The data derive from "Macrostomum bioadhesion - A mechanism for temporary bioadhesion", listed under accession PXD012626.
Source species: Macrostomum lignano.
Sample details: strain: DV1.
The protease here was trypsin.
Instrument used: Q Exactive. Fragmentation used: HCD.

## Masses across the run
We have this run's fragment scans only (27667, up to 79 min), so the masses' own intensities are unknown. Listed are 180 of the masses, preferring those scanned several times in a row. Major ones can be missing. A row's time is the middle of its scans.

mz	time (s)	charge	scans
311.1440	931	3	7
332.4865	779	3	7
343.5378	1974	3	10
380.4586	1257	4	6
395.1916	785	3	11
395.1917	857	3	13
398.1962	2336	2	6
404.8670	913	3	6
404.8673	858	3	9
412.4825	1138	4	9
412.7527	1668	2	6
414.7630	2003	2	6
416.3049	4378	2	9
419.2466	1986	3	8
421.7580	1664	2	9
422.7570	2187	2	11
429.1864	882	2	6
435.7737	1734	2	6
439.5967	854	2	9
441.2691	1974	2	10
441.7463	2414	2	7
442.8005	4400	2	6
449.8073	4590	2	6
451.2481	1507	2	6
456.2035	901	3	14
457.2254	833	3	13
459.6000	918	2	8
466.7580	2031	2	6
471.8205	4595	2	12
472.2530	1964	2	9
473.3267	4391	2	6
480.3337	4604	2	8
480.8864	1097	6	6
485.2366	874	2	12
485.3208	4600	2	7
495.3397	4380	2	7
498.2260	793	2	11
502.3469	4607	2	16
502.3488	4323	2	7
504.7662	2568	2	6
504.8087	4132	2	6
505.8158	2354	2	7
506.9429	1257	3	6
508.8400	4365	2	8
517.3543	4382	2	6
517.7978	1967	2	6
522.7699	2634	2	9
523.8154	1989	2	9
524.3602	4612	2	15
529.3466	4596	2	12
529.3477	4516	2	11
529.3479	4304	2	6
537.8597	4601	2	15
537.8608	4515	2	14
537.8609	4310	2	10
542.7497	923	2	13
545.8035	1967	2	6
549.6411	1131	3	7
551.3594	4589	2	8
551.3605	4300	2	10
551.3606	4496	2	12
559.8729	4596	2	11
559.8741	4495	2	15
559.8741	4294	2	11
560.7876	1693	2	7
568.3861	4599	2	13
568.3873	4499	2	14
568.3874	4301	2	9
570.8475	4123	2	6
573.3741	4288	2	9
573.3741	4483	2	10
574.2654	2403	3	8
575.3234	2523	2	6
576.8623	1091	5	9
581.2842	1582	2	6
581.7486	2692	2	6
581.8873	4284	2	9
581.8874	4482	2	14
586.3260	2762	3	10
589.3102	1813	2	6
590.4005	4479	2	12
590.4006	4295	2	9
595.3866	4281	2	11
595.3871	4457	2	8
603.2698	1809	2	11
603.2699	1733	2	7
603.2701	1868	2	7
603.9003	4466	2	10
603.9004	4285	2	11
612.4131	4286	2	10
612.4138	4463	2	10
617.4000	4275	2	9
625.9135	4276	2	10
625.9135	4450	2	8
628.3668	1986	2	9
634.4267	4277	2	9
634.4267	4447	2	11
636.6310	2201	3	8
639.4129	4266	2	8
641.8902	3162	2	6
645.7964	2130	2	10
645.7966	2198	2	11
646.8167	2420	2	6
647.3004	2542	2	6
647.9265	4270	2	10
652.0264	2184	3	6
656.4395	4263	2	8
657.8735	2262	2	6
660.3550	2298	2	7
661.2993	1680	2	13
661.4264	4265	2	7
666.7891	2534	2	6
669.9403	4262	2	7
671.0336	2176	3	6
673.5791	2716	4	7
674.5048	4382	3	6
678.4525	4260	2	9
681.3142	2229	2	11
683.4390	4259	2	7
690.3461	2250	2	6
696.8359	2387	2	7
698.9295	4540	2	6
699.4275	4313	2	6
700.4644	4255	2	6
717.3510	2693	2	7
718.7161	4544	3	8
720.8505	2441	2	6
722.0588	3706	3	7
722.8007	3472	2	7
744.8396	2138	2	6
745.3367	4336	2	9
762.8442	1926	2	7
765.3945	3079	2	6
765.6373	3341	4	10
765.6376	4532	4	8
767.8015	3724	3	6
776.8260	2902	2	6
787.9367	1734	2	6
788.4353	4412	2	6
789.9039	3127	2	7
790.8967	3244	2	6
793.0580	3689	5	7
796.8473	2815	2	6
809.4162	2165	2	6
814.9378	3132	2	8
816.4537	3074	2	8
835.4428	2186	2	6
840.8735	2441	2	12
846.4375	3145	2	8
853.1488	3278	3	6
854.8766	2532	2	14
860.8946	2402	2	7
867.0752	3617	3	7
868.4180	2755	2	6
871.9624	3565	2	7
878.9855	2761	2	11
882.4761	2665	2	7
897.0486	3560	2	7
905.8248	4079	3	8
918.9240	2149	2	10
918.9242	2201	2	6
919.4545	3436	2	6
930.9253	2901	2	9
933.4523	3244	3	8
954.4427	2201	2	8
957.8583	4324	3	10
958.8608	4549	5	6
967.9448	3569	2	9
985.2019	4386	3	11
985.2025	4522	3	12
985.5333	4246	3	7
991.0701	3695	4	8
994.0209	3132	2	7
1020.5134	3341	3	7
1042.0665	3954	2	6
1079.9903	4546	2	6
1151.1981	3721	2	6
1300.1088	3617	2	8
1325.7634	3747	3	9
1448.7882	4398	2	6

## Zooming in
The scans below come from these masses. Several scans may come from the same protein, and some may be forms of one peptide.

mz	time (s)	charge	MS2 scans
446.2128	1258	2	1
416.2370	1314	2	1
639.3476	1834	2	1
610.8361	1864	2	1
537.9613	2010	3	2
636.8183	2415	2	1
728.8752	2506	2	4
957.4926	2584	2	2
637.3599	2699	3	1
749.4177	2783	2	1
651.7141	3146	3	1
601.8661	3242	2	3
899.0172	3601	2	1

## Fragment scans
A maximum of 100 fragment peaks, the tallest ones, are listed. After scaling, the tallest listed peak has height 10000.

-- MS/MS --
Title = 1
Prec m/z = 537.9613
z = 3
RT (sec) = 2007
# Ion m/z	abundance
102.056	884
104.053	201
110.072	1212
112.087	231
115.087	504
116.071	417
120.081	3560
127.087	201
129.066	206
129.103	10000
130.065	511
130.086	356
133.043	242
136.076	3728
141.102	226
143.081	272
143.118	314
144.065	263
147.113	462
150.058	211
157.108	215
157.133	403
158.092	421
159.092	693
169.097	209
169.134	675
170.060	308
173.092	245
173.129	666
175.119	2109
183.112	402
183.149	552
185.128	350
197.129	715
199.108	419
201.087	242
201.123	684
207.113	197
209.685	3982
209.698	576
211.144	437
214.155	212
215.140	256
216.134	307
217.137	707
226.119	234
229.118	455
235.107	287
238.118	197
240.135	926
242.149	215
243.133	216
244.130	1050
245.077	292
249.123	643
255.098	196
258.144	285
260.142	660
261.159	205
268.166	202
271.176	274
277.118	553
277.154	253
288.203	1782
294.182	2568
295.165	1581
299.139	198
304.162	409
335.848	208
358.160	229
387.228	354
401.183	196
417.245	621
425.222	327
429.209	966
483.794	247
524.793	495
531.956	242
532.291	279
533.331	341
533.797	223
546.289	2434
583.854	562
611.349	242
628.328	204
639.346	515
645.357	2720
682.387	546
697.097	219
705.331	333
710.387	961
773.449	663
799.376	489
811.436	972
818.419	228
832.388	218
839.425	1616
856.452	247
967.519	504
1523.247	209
Matched peaks: y1 +R = 175.12, y2 +L = 288.20, y3 +E = 417.25, y4 +E = 546.29, y5 +V = 645.36, y6 +K = 773.45, y6 2+ = 387.23, b1 +[Acetyl]-T = 144.07, b3 +ER = 429.21, b5 +PL = 639.35, b6 +A = 710.39, b7 +E = 839.43, b8 +K = 967.52, b9 2+ +V = 533.80, y1-H2O = 157.11, y1-NH3 = 158.09, y2-NH3 = 271.18, y5-NH3 = 628.33, b2-H2O = 255.10, b9-H2O 2+ = 524.79, a1 = 116.07, a5 = 611.35, a6 = 682.39, a7 = 811.44, parent-H2O 3+ = 531.96, parent-NH3 3+ = 532.29, internal-VEE = 358.16, imm(E) = 102.06, imm(R-NH3) = 112.09
Candidate: [Acetyl]-TERPLAEKVEELR
Conf.: 0.99
Protein: Coiled-coil domain-containing protein 151 (A0A1I8IHX6)

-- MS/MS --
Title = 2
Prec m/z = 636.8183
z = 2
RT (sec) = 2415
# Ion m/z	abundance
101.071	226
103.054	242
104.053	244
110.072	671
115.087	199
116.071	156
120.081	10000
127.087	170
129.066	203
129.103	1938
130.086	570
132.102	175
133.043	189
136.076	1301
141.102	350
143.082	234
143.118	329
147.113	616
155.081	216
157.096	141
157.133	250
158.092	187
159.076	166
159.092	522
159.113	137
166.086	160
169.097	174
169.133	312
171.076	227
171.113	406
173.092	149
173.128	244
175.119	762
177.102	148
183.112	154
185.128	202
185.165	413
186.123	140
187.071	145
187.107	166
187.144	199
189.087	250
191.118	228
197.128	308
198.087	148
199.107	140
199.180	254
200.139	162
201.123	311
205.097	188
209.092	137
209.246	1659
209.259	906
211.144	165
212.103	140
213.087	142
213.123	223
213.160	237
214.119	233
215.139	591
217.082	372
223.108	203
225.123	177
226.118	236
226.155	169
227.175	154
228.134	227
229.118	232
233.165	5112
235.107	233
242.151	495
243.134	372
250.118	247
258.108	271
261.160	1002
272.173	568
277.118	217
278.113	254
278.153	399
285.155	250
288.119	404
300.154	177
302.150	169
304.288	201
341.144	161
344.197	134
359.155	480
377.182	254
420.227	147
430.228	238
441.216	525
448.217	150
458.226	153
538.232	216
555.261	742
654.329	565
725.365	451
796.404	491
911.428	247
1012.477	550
Matched peaks: y1 +K = 147.11, y2 +M = 278.15, y3 +Y = 441.22, y4 +N = 555.26, y5 +V = 654.33, y6 +A = 725.37, y7 +A = 796.40, y8 +D = 911.43, y9 +T = 1012.48, b2 +FL = 261.16, y1-H2O = 129.10, y1-NH3 = 130.09, y4-NH3 = 538.23, b3-H2O = 344.20, a2 = 233.17, internal-AA-CO = 115.09, internal-AA = 143.08, internal-AV-CO = 143.12, internal-DA-CO = 159.08, internal-AV = 171.11, internal-VN-CO = 186.12, internal-DA = 187.07, internal-LT-CO = 187.14, internal-TD-CO = 189.09, internal-LT-H2O = 197.13, internal-VN = 214.12, internal-LT = 215.14, internal-TD = 217.08, internal-AAV = 242.15, internal-NY-CO = 250.12, internal-DAA = 258.11, internal-NY = 278.11, internal-AVN = 285.16, internal-TDA = 288.12, internal-TDAA = 359.16, internal-VNY = 377.18, internal-AVNY = 448.22, imm(M) = 104.05, imm(F) = 120.08, imm(Y) = 136.08
Candidate: FLTDAAVNYMK
Conf.: 0.99
Protein: Bravo_FIGEY domain-containing protein (A0A1I8FX41)

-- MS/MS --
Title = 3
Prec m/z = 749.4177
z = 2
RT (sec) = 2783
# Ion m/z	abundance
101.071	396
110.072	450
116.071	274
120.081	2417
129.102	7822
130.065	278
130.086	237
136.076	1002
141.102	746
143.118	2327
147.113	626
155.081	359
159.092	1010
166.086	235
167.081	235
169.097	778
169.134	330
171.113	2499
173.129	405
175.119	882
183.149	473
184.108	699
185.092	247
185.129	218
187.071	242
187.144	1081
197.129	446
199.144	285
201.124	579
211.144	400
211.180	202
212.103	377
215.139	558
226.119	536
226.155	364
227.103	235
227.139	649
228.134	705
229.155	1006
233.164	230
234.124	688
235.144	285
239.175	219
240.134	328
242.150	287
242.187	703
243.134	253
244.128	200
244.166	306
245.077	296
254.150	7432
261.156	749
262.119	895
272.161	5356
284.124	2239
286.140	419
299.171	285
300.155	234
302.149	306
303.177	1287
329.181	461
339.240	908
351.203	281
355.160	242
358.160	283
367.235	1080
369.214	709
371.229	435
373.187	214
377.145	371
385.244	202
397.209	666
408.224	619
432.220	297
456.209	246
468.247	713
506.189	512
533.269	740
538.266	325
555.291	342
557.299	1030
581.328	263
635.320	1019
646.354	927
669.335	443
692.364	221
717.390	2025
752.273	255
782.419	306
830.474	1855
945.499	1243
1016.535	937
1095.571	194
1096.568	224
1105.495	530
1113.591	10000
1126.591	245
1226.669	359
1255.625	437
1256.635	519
Matched peaks: y1 +R = 175.12, y3 +GA = 303.18, y4 +E = 432.22, y5 +T = 533.27, y6 +L = 646.35, y7 +A = 717.39, y8 +I = 830.47, y9 +D = 945.50, y10 +A = 1016.54, y11 +P = 1113.59, y11 2+ = 557.30, y12 +L = 1226.67, b2 +GL = 171.11, b3 +T = 272.16, b4 +L = 385.24, y11-H2O = 1095.57, y11-NH3 = 1096.57, b3-H2O = 254.15, b4-H2O = 367.24, a2 = 143.12, a3 = 244.17, internal-PA-CO = 141.10, internal-PA = 169.10, internal-LP-CO = 183.15, internal-IA = 185.13, internal-AD = 187.07, internal-LT-CO = 187.14, internal-LT-H2O = 197.13, internal-LP = 211.14, internal-LT = 215.14, internal-PAD = 284.12, internal-ADI = 300.16, internal-LPAD = 397.21, internal-PADIA = 468.25, internal-PADIAL = 581.33
Candidate: GLTLPADIALTEGAR
Conf.: 0.99
Protein: AMOP domain-containing protein (BOX15_Mlig006401g1, A0A267F5K1)

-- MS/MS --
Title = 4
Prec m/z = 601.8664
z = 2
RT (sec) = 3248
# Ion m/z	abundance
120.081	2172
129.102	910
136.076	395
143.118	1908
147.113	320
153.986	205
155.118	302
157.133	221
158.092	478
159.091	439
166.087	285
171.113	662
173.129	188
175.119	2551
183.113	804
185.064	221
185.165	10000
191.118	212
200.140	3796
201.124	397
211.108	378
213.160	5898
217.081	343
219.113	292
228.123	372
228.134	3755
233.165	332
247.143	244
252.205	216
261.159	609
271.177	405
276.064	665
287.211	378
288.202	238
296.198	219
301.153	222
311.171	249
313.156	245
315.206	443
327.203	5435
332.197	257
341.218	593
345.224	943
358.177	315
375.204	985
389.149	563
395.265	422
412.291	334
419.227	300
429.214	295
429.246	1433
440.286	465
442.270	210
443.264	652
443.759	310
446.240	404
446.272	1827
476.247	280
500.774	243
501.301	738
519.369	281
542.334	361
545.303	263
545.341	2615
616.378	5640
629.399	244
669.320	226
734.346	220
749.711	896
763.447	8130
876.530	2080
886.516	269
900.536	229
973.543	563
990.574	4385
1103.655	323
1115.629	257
Matched peaks: y1 +R = 175.12, y2 +I = 288.20, y3 +G = 345.22, y4 +T = 446.27, y5 +V = 545.34, y6 +A = 616.38, y7 +F = 763.45, y8 +L = 876.53, y9 +N = 990.57, y10 +L = 1103.66, b2 +VL = 213.16, b3 +N = 327.20, b4 +L = 440.29, y1-NH3 = 158.09, y2-NH3 = 271.18, y4-NH3 = 429.25, y9-NH3 = 973.54, a2 = 185.17, a4 = 412.29, internal-AV-CO = 143.12, internal-AV = 171.11, internal-VT-CO = 173.13, internal-VT-H2O = 183.11, internal-FA-CO = 191.12, internal-LN-CO = 200.14, internal-VT = 201.12, internal-FA = 219.11, internal-LN = 228.13, internal-LF-CO = 233.17, internal-LF = 261.16, internal-LFA = 332.20, internal-LNL = 341.22, internal-NLF = 375.20, internal-FAVT = 419.23, internal-NLFA = 446.24, imm(F) = 120.08
Candidate: VLNLFAVTGIR
Conf.: 0.99
Protein: Large ribosomal subunit protein uL14 (BOX15_Mlig022461g1, A0A267EQJ2)

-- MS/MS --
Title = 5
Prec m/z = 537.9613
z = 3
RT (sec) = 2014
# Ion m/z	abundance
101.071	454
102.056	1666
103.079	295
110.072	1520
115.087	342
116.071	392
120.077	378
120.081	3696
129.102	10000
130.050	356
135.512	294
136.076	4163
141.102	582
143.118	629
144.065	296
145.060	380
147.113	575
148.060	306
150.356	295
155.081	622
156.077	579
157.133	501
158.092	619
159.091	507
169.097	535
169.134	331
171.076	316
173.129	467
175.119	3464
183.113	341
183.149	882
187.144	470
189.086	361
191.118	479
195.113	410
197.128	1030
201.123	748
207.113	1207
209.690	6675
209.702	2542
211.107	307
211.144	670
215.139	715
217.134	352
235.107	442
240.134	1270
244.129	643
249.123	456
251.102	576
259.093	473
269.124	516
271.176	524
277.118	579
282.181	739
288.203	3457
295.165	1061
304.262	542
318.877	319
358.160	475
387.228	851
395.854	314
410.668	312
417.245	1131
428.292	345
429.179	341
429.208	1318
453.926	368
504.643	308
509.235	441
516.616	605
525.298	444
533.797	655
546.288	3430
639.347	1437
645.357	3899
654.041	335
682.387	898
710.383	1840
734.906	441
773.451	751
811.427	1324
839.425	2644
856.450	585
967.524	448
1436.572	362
Same precursor as scan 1 and at about the same time. Shared peaks include that scan's b9 2+, y1, y2, y3, y4, y5, y6 and y6 2+.
Matched peaks: y1 +R = 175.12, y2 +L = 288.20, y3 +E = 417.25, y4 +E = 546.29, y5 +V = 645.36, y6 +K = 773.45, y6 2+ = 387.23, y12 2+ = 734.91, b1 +[Acetyl]-T = 144.07, b3 +ER = 429.21, b5 +PL = 639.35, b6 +A = 710.38, b7 +E = 839.43, b8 +K = 967.52, b9 2+ +V = 533.80, y1-NH3 = 158.09, y2-NH3 = 271.18, b4-NH3 = 509.24, a1 = 116.07, a6 = 682.39, a7 = 811.43, internal-PLA = 282.18, internal-VEE = 358.16, imm(E) = 102.06
Candidate: [Acetyl]-TERPLAEKVEELR
Conf.: 0.99
Protein: Coiled-coil domain-containing protein 151 (A0A1I8IHX6)

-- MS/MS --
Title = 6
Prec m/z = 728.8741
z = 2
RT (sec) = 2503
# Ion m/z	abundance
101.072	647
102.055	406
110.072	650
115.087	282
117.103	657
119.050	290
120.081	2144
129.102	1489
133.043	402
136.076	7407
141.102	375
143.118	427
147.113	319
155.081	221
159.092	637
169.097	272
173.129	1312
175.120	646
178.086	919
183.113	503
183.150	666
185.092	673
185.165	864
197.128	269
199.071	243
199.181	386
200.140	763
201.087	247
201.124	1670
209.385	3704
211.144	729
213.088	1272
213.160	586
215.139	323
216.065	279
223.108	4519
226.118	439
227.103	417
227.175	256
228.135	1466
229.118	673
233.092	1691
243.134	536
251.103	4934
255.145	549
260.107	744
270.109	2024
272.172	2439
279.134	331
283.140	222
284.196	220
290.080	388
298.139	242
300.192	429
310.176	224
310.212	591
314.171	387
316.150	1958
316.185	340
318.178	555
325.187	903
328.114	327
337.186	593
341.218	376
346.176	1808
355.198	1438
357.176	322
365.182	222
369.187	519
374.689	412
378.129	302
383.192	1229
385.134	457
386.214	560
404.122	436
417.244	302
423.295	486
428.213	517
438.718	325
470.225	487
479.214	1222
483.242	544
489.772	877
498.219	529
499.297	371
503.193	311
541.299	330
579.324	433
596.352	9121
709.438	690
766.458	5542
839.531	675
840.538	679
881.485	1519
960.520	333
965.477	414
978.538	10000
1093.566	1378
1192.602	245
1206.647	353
Matched peaks: y1 +R = 175.12, y2 +P = 272.17, y3 +N = 386.21, y4 +L = 499.30, y5 +P = 596.35, y6 +L = 709.44, y7 +G = 766.46, y8 +D = 881.49, y9 +P = 978.54, y9 2+ = 489.77, y10 +D = 1093.57, y11 +L = 1206.65, b2 +YS = 251.10, b4 +LD = 479.21, y2-NH3 = 255.15, y3-NH3 = 369.19, y5-NH3 = 579.32, y9-H2O = 960.52, b2-H2O = 233.09, b3-H2O = 346.18, a2 = 223.11, internal-SL-CO = 173.13, internal-SL-H2O = 183.11, internal-LP-CO = 183.15, internal-DP-CO = 185.09, internal-LN-CO = 200.14, internal-SL = 201.12, internal-LP = 211.14, internal-DP = 213.09, internal-LN = 228.14, internal-LD = 229.12, internal-PDG = 270.11, internal-SLD-H2O = 298.14, internal-SLD = 316.15, internal-PLN = 325.19, internal-DPD = 328.11, internal-PDGL = 383.19, internal-DPDG = 385.13, imm(Y) = 136.08
Candidate: YSLDPDGLPLNPR
Conf.: 0.99
Protein: Nudix hydrolase domain-containing protein (BOX15_Mlig031650g1, A0A267DGM8)

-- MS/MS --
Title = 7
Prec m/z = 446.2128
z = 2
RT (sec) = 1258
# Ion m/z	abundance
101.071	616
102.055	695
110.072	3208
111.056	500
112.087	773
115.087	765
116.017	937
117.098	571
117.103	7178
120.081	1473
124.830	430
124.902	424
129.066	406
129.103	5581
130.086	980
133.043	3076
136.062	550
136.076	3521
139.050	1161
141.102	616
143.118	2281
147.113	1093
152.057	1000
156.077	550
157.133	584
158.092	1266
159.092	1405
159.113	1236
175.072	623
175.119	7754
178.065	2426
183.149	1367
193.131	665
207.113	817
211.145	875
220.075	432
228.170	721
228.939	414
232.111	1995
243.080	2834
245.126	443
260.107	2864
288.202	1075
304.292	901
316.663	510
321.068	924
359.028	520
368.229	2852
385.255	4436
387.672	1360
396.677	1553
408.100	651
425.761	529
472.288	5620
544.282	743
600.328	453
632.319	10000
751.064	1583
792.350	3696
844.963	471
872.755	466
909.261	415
Matched peaks: nothing assigned
Candidate: unidentified

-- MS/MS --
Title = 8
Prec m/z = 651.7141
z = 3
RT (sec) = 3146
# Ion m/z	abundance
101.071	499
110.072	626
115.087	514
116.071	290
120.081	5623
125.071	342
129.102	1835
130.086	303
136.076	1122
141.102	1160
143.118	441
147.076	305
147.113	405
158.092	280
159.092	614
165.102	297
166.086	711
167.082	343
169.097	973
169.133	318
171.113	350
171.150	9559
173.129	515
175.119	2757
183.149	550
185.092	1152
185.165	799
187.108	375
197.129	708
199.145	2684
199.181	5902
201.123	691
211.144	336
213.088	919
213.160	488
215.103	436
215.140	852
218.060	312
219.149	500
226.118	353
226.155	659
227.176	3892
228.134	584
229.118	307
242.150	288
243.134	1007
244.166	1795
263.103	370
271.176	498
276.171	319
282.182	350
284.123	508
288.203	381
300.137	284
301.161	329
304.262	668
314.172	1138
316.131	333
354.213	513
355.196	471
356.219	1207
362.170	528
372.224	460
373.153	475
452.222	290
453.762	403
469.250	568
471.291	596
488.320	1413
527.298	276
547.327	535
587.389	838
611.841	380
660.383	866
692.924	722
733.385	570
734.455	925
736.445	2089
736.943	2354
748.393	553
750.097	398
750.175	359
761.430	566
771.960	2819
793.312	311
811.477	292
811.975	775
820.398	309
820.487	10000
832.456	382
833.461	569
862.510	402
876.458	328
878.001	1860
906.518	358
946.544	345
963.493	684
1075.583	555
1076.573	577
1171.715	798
Matched peaks: y1 +R = 175.12, y2 +L = 288.20, y4 +SI = 488.32, y5 +V = 587.39, y6 +F = 734.46, y7 +Q = 862.51, y10 +PVL = 1171.72, y12 2+ +GR = 692.92, y13 2+ +S = 736.45, y14 2+ +A = 771.96, y15 2+ +P = 820.49, y15 3+ = 547.33, y16 2+ +D = 878.00, b2 +VV = 199.15, b3 +D = 314.17, y1-NH3 = 158.09, y2-NH3 = 271.18, y4-NH3 = 471.29, y15-H2O 2+ = 811.48, y15-NH3 2+ = 811.98, a2 = 171.15, internal-PA-CO = 141.10, internal-PA = 169.10, internal-PV-CO = 169.13, internal-SI-CO = 173.13, internal-DP-CO = 185.09, internal-VL-CO = 185.17, internal-VS = 187.11, internal-PV = 197.13, internal-SI = 201.12, internal-DP = 213.09, internal-VL = 213.16, internal-VD = 215.10, internal-LQ = 242.15, internal-DPA = 284.12, internal-SGR = 301.16, internal-PASGR = 469.25, imm(Q) = 101.07, imm(F) = 120.08, y13 2+ 13C = 736.94
Candidate: VVDPASGRPVLQFVSILR
Conf.: 0.99
Protein: Nudix hydrolase domain-containing protein (BOX15_Mlig031650g1, A0A267DGM8)
Probable co-eluting peptide: LLELVFDVQPK [z=2] - y1 = 147.11, b2 = 227.18, y2 = 244.17, b3 = 356.22, y3 = 372.22, y6 = 733.39, y7 = 832.46

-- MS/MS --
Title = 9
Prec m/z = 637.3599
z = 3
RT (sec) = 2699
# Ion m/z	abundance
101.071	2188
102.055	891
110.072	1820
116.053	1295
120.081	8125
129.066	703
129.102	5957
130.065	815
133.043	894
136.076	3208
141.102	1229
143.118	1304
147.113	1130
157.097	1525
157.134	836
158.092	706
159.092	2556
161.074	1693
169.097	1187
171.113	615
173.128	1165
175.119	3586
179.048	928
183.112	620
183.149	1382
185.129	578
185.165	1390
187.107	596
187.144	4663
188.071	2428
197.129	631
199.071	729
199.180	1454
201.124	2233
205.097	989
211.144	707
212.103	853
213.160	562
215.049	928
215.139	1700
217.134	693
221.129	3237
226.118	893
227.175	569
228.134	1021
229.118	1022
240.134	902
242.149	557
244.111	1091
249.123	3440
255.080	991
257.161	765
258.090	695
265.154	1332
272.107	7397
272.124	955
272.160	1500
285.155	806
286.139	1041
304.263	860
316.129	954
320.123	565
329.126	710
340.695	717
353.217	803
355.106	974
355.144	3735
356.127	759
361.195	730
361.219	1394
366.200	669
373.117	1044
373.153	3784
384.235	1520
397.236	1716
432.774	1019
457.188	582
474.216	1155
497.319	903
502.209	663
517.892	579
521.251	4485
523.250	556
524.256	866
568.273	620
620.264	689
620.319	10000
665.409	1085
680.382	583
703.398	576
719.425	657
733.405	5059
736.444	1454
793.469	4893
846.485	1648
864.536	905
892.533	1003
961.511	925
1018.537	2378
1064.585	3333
Matched peaks: y1 +R = 175.12, y3 +SV = 361.22, y4 +C[Carbamidomethyl] = 521.25, y5 +V = 620.32, y6 +I = 733.41, y7 +L = 846.49, y8 +D = 961.51, y9 +G = 1018.54, b2 +LN = 228.13, b3 +R = 384.24, b4 +L = 497.32, b6 +PA = 665.41, b7 +A = 736.44, b8 +G = 793.47, b8 2+ = 397.24, b9 +V = 892.53, b11 +GD = 1064.59, y1-NH3 = 158.09, y2-NH3 = 257.16, b7-NH3 = 719.43, a9 = 864.54, internal-PAA = 240.13, internal-VGD = 272.12, internal-AGVG = 285.16, internal-GDL = 286.14, internal-LPAA = 353.22, imm(C(cam)) = 133.04
Candidate: LNRLPAAGVGDLIVC[Carbamidomethyl]SVR
Conf.: 0.99
Protein: Large ribosomal subunit protein uL14 (BOX15_Mlig022461g1, A0A267EQJ2)

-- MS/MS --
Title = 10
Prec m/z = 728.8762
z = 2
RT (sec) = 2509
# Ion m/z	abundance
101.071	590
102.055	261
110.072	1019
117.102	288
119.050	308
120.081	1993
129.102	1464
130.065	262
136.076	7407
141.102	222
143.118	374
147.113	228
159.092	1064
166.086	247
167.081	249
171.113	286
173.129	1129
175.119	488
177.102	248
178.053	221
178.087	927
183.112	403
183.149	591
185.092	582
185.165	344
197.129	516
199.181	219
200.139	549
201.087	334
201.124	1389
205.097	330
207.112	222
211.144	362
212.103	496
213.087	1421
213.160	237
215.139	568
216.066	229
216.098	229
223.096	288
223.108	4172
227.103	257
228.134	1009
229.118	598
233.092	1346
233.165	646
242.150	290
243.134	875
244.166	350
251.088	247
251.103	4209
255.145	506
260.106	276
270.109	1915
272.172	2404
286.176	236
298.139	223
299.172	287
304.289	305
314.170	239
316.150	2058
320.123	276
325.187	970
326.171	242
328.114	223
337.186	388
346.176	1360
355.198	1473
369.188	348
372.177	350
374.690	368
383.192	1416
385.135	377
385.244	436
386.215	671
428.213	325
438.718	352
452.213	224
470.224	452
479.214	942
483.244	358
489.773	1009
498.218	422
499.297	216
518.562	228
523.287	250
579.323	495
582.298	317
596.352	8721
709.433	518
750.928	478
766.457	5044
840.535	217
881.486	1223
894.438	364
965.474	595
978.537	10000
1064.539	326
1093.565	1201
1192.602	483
Same precursor as scan 6 and at about the same time. Recurring here: that scan's y4, y5, y6, y7, y8, y9, y9 2+ and y10.
Matched peaks: y1 +R = 175.12, y2 +P = 272.17, y3 +N = 386.22, y4 +L = 499.30, y5 +P = 596.35, y6 +L = 709.43, y7 +G = 766.46, y8 +D = 881.49, y9 +P = 978.54, y9 2+ = 489.77, y10 +D = 1093.57, b2 +YS = 251.10, b4 +LD = 479.21, y2-NH3 = 255.15, y3-NH3 = 369.19, y5-NH3 = 579.32, b2-H2O = 233.09, b3-H2O = 346.18, a2 = 223.11, internal-GL-CO = 143.12, internal-GL = 171.11, internal-SL-CO = 173.13, internal-SL-H2O = 183.11, internal-LP-CO = 183.15, internal-DP-CO = 185.09, internal-LN-CO = 200.14, internal-SL = 201.12, internal-LP = 211.14, internal-NP = 212.10, internal-DP = 213.09, internal-LN = 228.13, internal-LD = 229.12, internal-PDG = 270.11, internal-SLD-H2O = 298.14, internal-SLD = 316.15, internal-PLN = 325.19, internal-LDP = 326.17, internal-DPD = 328.11, internal-PDGL = 383.19, internal-DPDG = 385.14, imm(Y) = 136.08
Candidate: YSLDPDGLPLNPR
Conf.: 0.99
Protein: Nudix hydrolase domain-containing protein (BOX15_Mlig031650g1, A0A267DGM8)

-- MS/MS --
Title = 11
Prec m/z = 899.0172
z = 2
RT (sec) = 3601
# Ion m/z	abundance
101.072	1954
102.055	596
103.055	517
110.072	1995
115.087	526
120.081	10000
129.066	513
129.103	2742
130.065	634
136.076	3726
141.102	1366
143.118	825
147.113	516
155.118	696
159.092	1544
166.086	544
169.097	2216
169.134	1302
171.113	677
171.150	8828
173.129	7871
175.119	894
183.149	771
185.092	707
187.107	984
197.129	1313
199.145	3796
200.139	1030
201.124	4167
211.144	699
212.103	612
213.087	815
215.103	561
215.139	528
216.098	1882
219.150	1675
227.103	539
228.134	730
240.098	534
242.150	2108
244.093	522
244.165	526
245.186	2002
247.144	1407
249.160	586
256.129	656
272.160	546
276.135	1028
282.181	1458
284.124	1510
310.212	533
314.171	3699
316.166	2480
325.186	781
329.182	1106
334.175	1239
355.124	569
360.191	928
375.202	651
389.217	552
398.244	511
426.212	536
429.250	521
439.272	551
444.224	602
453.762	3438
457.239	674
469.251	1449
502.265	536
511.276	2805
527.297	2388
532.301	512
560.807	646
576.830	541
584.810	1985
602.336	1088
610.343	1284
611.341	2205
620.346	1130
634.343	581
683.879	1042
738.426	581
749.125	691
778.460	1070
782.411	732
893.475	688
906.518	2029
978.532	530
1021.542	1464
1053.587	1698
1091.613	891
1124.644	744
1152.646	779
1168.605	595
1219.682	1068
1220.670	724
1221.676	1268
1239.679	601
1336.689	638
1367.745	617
Matched peaks: y2 +IL = 245.19, b2 +VV = 199.15, b3 +D = 314.17, b8 = 782.41, b10 +PV = 978.53, b11 +L = 1091.61, b12 +Q = 1219.68, b12 2+ = 610.34, b13 2+ +F = 683.88, a2 = 171.15, internal-ASG = 216.10, internal-PAS = 256.13, internal-DPA = 284.12, internal-PVL = 310.21, internal-FVS-H2O = 316.17, internal-FVS = 334.18, internal-QFV = 375.20, internal-LQF = 389.22, internal-PASGR = 469.25, imm(Q) = 101.07, imm(F) = 120.08
Candidate: VVDPASGRPVLQFVSIL
Conf.: 0.75
Protein: Nudix hydrolase domain-containing protein (BOX15_Mlig031650g1, A0A267DGM8), if the peptide is right

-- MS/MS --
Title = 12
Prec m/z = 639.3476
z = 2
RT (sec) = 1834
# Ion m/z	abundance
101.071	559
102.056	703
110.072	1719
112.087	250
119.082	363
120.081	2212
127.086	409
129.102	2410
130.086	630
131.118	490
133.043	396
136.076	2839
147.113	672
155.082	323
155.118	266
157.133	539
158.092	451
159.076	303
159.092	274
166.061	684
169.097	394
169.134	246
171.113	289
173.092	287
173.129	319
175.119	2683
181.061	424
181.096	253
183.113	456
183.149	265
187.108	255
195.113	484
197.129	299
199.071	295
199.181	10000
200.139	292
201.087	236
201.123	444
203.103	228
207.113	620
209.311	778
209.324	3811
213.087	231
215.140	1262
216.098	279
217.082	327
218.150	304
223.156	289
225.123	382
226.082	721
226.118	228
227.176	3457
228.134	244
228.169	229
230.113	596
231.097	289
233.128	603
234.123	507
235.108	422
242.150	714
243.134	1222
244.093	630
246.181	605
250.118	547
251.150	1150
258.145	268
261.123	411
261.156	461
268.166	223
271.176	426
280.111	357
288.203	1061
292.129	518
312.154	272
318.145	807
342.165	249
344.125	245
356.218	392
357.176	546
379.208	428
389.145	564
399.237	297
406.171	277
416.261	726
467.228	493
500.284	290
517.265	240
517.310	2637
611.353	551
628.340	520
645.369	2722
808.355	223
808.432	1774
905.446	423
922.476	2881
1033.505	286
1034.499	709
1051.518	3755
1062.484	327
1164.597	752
Matched peaks: y1 +R = 175.12, y2 +L = 288.20, y3 +Q = 416.26, y4 +T = 517.31, y5 +Q = 645.37, y6 +Y = 808.43, y7 +N = 922.48, y8 +E = 1051.52, y9 +L = 1164.60, b2 +IL = 227.18, b3 +E = 356.22, y1-NH3 = 158.09, y2-NH3 = 271.18, y3-NH3 = 399.24, y4-NH3 = 500.28, y5-NH3 = 628.34, y7-NH3 = 905.45, y8-H2O = 1033.51, y8-NH3 = 1034.50, a2 = 199.18, internal-LE-CO = 215.14, internal-EN-CO = 216.10, internal-LE-H2O = 225.12, internal-EN-H2O = 226.08, internal-QT = 230.11, internal-QL = 242.15, internal-LE = 243.13, internal-EN = 244.09, internal-YQ = 292.13, internal-LEN = 357.18, internal-NYQ = 406.17, imm(Q) = 101.07, imm(E) = 102.06, imm(R-NH3) = 112.09, imm(Y) = 136.08
Candidate: ILENYQTQLR
Conf.: 0.99
Protein: Coiled-coil domain-containing protein 151 (A0A1I8IHX6)

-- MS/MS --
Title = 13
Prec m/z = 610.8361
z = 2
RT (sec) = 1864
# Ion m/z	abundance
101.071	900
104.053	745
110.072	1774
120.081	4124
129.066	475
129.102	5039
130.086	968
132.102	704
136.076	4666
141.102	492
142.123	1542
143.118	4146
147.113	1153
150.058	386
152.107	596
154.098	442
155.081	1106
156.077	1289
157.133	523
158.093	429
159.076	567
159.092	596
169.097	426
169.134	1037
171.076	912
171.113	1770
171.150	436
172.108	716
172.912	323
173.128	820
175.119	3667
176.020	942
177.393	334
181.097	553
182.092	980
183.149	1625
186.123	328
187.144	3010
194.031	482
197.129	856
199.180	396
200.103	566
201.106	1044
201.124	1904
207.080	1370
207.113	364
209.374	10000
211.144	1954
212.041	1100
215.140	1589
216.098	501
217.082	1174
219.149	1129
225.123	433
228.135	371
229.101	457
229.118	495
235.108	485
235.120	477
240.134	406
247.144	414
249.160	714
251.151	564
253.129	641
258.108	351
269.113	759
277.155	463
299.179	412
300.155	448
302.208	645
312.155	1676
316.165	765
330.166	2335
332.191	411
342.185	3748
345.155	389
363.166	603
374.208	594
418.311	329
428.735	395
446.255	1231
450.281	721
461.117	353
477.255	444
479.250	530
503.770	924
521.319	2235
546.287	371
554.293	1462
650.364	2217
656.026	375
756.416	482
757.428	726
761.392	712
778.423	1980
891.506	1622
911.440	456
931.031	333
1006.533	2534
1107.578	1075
Matched peaks: y1 +R = 175.12, y3 +FK = 450.28, y4 +A = 521.32, y5 +E = 650.36, y6 +Q = 778.42, y7 +L = 891.51, y7 2+ = 446.26, y8 +D = 1006.53, y8 2+ = 503.77, y9 +T = 1107.58, y9 2+ = 554.29, b2 +IT = 215.14, b3 +D = 330.17, y1-NH3 = 158.09, y6-NH3 = 761.39, b2-H2O = 197.13, b3-H2O = 312.16, a2 = 187.14, imm(Q) = 101.07, imm(F) = 120.08
Candidate: ITDLQEAFKR
Conf.: 0.99
Protein: Coiled-coil domain-containing protein 151 (A0A1I8IHX6)

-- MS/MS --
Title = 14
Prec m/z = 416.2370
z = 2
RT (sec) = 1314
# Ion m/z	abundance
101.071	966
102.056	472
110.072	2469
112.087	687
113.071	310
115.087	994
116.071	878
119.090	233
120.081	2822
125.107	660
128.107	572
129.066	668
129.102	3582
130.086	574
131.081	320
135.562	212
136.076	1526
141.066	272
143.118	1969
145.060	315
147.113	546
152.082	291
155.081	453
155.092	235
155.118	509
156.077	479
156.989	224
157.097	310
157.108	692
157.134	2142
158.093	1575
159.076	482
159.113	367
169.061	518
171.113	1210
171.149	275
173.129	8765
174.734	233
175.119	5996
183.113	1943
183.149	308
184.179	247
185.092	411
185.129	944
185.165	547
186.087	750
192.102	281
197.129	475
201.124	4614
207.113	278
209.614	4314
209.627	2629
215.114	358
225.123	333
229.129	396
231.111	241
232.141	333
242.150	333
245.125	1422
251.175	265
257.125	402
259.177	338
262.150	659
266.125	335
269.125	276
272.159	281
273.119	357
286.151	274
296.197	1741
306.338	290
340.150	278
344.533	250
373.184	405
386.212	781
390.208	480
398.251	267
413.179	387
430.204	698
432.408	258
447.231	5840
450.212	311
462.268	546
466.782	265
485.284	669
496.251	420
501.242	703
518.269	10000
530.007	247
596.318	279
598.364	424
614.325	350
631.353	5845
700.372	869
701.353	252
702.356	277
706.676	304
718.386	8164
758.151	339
Matched peaks: y1 +R = 175.12, y2 +S = 262.15, y3 +Q = 390.21, y4 +G = 447.23, y5 +A = 518.27, y6 +L = 631.35, y7 +S = 718.39, b2 +IS = 201.12, y1-H2O = 157.11, y1-NH3 = 158.09, y2-NH3 = 245.13, y3-NH3 = 373.18, y4-NH3 = 430.20, y4-H2O 2+ = 215.11, y5-NH3 = 501.24, y6-NH3 = 614.33, y7-H2O = 700.37, y7-NH3 = 701.35, b2-H2O = 183.11, b3-H2O = 296.20, a2 = 173.13, internal-AG = 129.07, internal-LA-CO = 157.13, internal-LA = 185.13, internal-GQ = 186.09, internal-LAG = 242.15, internal-AGQ = 257.13, internal-SLA = 272.16, internal-GQS = 273.12, imm(Q) = 101.07, imm(R-NH3) = 112.09
Candidate: ISLAGQSR
Conf.: 0.99
Protein: Coiled-coil domain-containing protein 151 (A0A1I8IHX6)

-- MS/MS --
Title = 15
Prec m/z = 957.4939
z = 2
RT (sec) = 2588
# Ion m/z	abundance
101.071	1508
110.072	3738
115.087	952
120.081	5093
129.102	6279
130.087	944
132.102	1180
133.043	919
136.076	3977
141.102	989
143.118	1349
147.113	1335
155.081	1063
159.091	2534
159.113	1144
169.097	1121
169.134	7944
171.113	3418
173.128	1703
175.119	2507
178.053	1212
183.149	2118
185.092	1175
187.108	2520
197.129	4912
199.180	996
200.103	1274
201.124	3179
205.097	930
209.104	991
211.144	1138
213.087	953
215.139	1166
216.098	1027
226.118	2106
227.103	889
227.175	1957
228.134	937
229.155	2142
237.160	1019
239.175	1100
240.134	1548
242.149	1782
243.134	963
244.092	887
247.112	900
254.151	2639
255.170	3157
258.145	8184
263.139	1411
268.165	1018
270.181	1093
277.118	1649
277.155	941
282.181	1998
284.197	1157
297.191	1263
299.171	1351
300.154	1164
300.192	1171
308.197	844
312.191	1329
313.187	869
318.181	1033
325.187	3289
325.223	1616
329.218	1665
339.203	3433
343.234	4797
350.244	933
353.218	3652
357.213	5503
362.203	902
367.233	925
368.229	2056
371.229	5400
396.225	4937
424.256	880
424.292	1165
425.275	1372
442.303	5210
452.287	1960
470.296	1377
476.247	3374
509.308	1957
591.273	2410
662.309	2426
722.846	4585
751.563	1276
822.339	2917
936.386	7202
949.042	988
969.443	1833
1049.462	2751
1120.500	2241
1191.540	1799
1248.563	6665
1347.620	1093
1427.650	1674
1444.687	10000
Matched peaks: y1 +K = 147.11, y4 +SGA = 362.20, y5 +N = 476.25, y6 +D = 591.27, y7 +A = 662.31, y8 +C[Carbamidomethyl] = 822.34, y9 +N = 936.39, y10 +I = 1049.46, y11 +A = 1120.50, y12 +A = 1191.54, y13 +G = 1248.56, y14 +V = 1347.62, y15 +P = 1444.69, y15 2+ = 722.85, b2 +VS = 187.11, b3 +L = 300.19, b4 +G = 357.21, b5 +L = 470.30, y1-H2O = 129.10, y1-NH3 = 130.09, y2-NH3 = 201.12, y3-NH3 = 258.15, y15-NH3 = 1427.65, b2-H2O = 169.10, b3-H2O = 282.18, b4-H2O = 339.20, b5-H2O = 452.29, a2 = 159.11, a4 = 329.22, a5 = 442.30, internal-GAA = 200.10, internal-SGA = 216.10, internal-VGA = 228.13, internal-PVG = 254.15, internal-GLP = 268.17, internal-LGL = 284.20, internal-AIN = 299.17, internal-GAAI = 313.19, internal-PVGA = 325.19, internal-GLPV = 367.23, internal-SLGL = 371.23, internal-PVGAA = 396.23, internal-PVGAAI = 509.31, imm(C(cam)) = 133.04
Candidate: VSLGLPVGAAINC[Carbamidomethyl]ADNSGAK
Conf.: 0.99
Protein: Large ribosomal subunit protein uL14 (BOX15_Mlig022461g1, A0A267EQJ2)

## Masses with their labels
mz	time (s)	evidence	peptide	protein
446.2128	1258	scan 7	unassigned	-
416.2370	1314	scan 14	ISLAGQSR	Coiled-coil domain-containing protein 151 (A0A1I8IHX6)
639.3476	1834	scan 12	ILENYQTQLR	Coiled-coil domain-containing protein 151 (A0A1I8IHX6)
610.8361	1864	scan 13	ITDLQEAFKR	Coiled-coil domain-containing protein 151 (A0A1I8IHX6)
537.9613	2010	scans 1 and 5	[Acetyl]-TERPLAEKVEELR	Coiled-coil domain-containing protein 151 (A0A1I8IHX6)
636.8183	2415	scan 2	FLTDAAVNYMK	Bravo_FIGEY domain-containing protein (A0A1I8FX41)
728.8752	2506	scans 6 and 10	YSLDPDGLPLNPR	Nudix hydrolase domain-containing protein (A0A267DGM8)
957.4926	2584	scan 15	VSLGLPVGAAINC[Carbamidomethyl]ADNSGAK	Large ribosomal subunit protein uL14 (A0A267EQJ2)
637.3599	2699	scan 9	LNRLPAAGVGDLIVC[Carbamidomethyl]SVR	Large ribosomal subunit protein uL14 (A0A267EQJ2)
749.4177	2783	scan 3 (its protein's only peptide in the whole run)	GLTLPADIALTEGAR	AMOP domain-containing protein (A0A267F5K1) (rests on one peptide)
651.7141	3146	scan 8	VVDPASGRPVLQFVSILR	Nudix hydrolase domain-containing protein (A0A267DGM8)
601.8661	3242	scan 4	VLNLFAVTGIR	Large ribosomal subunit protein uL14 (A0A267EQJ2)
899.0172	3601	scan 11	VVDPASGRPVLQFVSIL (uncertain)	Nudix hydrolase domain-containing protein (A0A267DGM8), if the peptide is right

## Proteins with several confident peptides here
- Scans 1, 5, 12, 13 and 14: 4 peptides of Coiled-coil domain-containing protein 151 (A0A1I8IHX6). These scans cover residues 2-14, 291-300, 369-378 and 485-492 of its 539 residues.
- Scans 4, 9 and 15: 3 peptides of Large ribosomal subunit protein uL14 (BOX15_Mlig022461g1, A0A267EQJ2). These scans cover residues 14-44 and 47-64 of its 138 residues.
- Scans 6, 8 and 10: 2 peptides of Nudix hydrolase domain-containing protein (BOX15_Mlig031650g1, A0A267DGM8). These scans cover residues 117-129 and 166-183 of its 317 residues. Scan 11 may belong here too.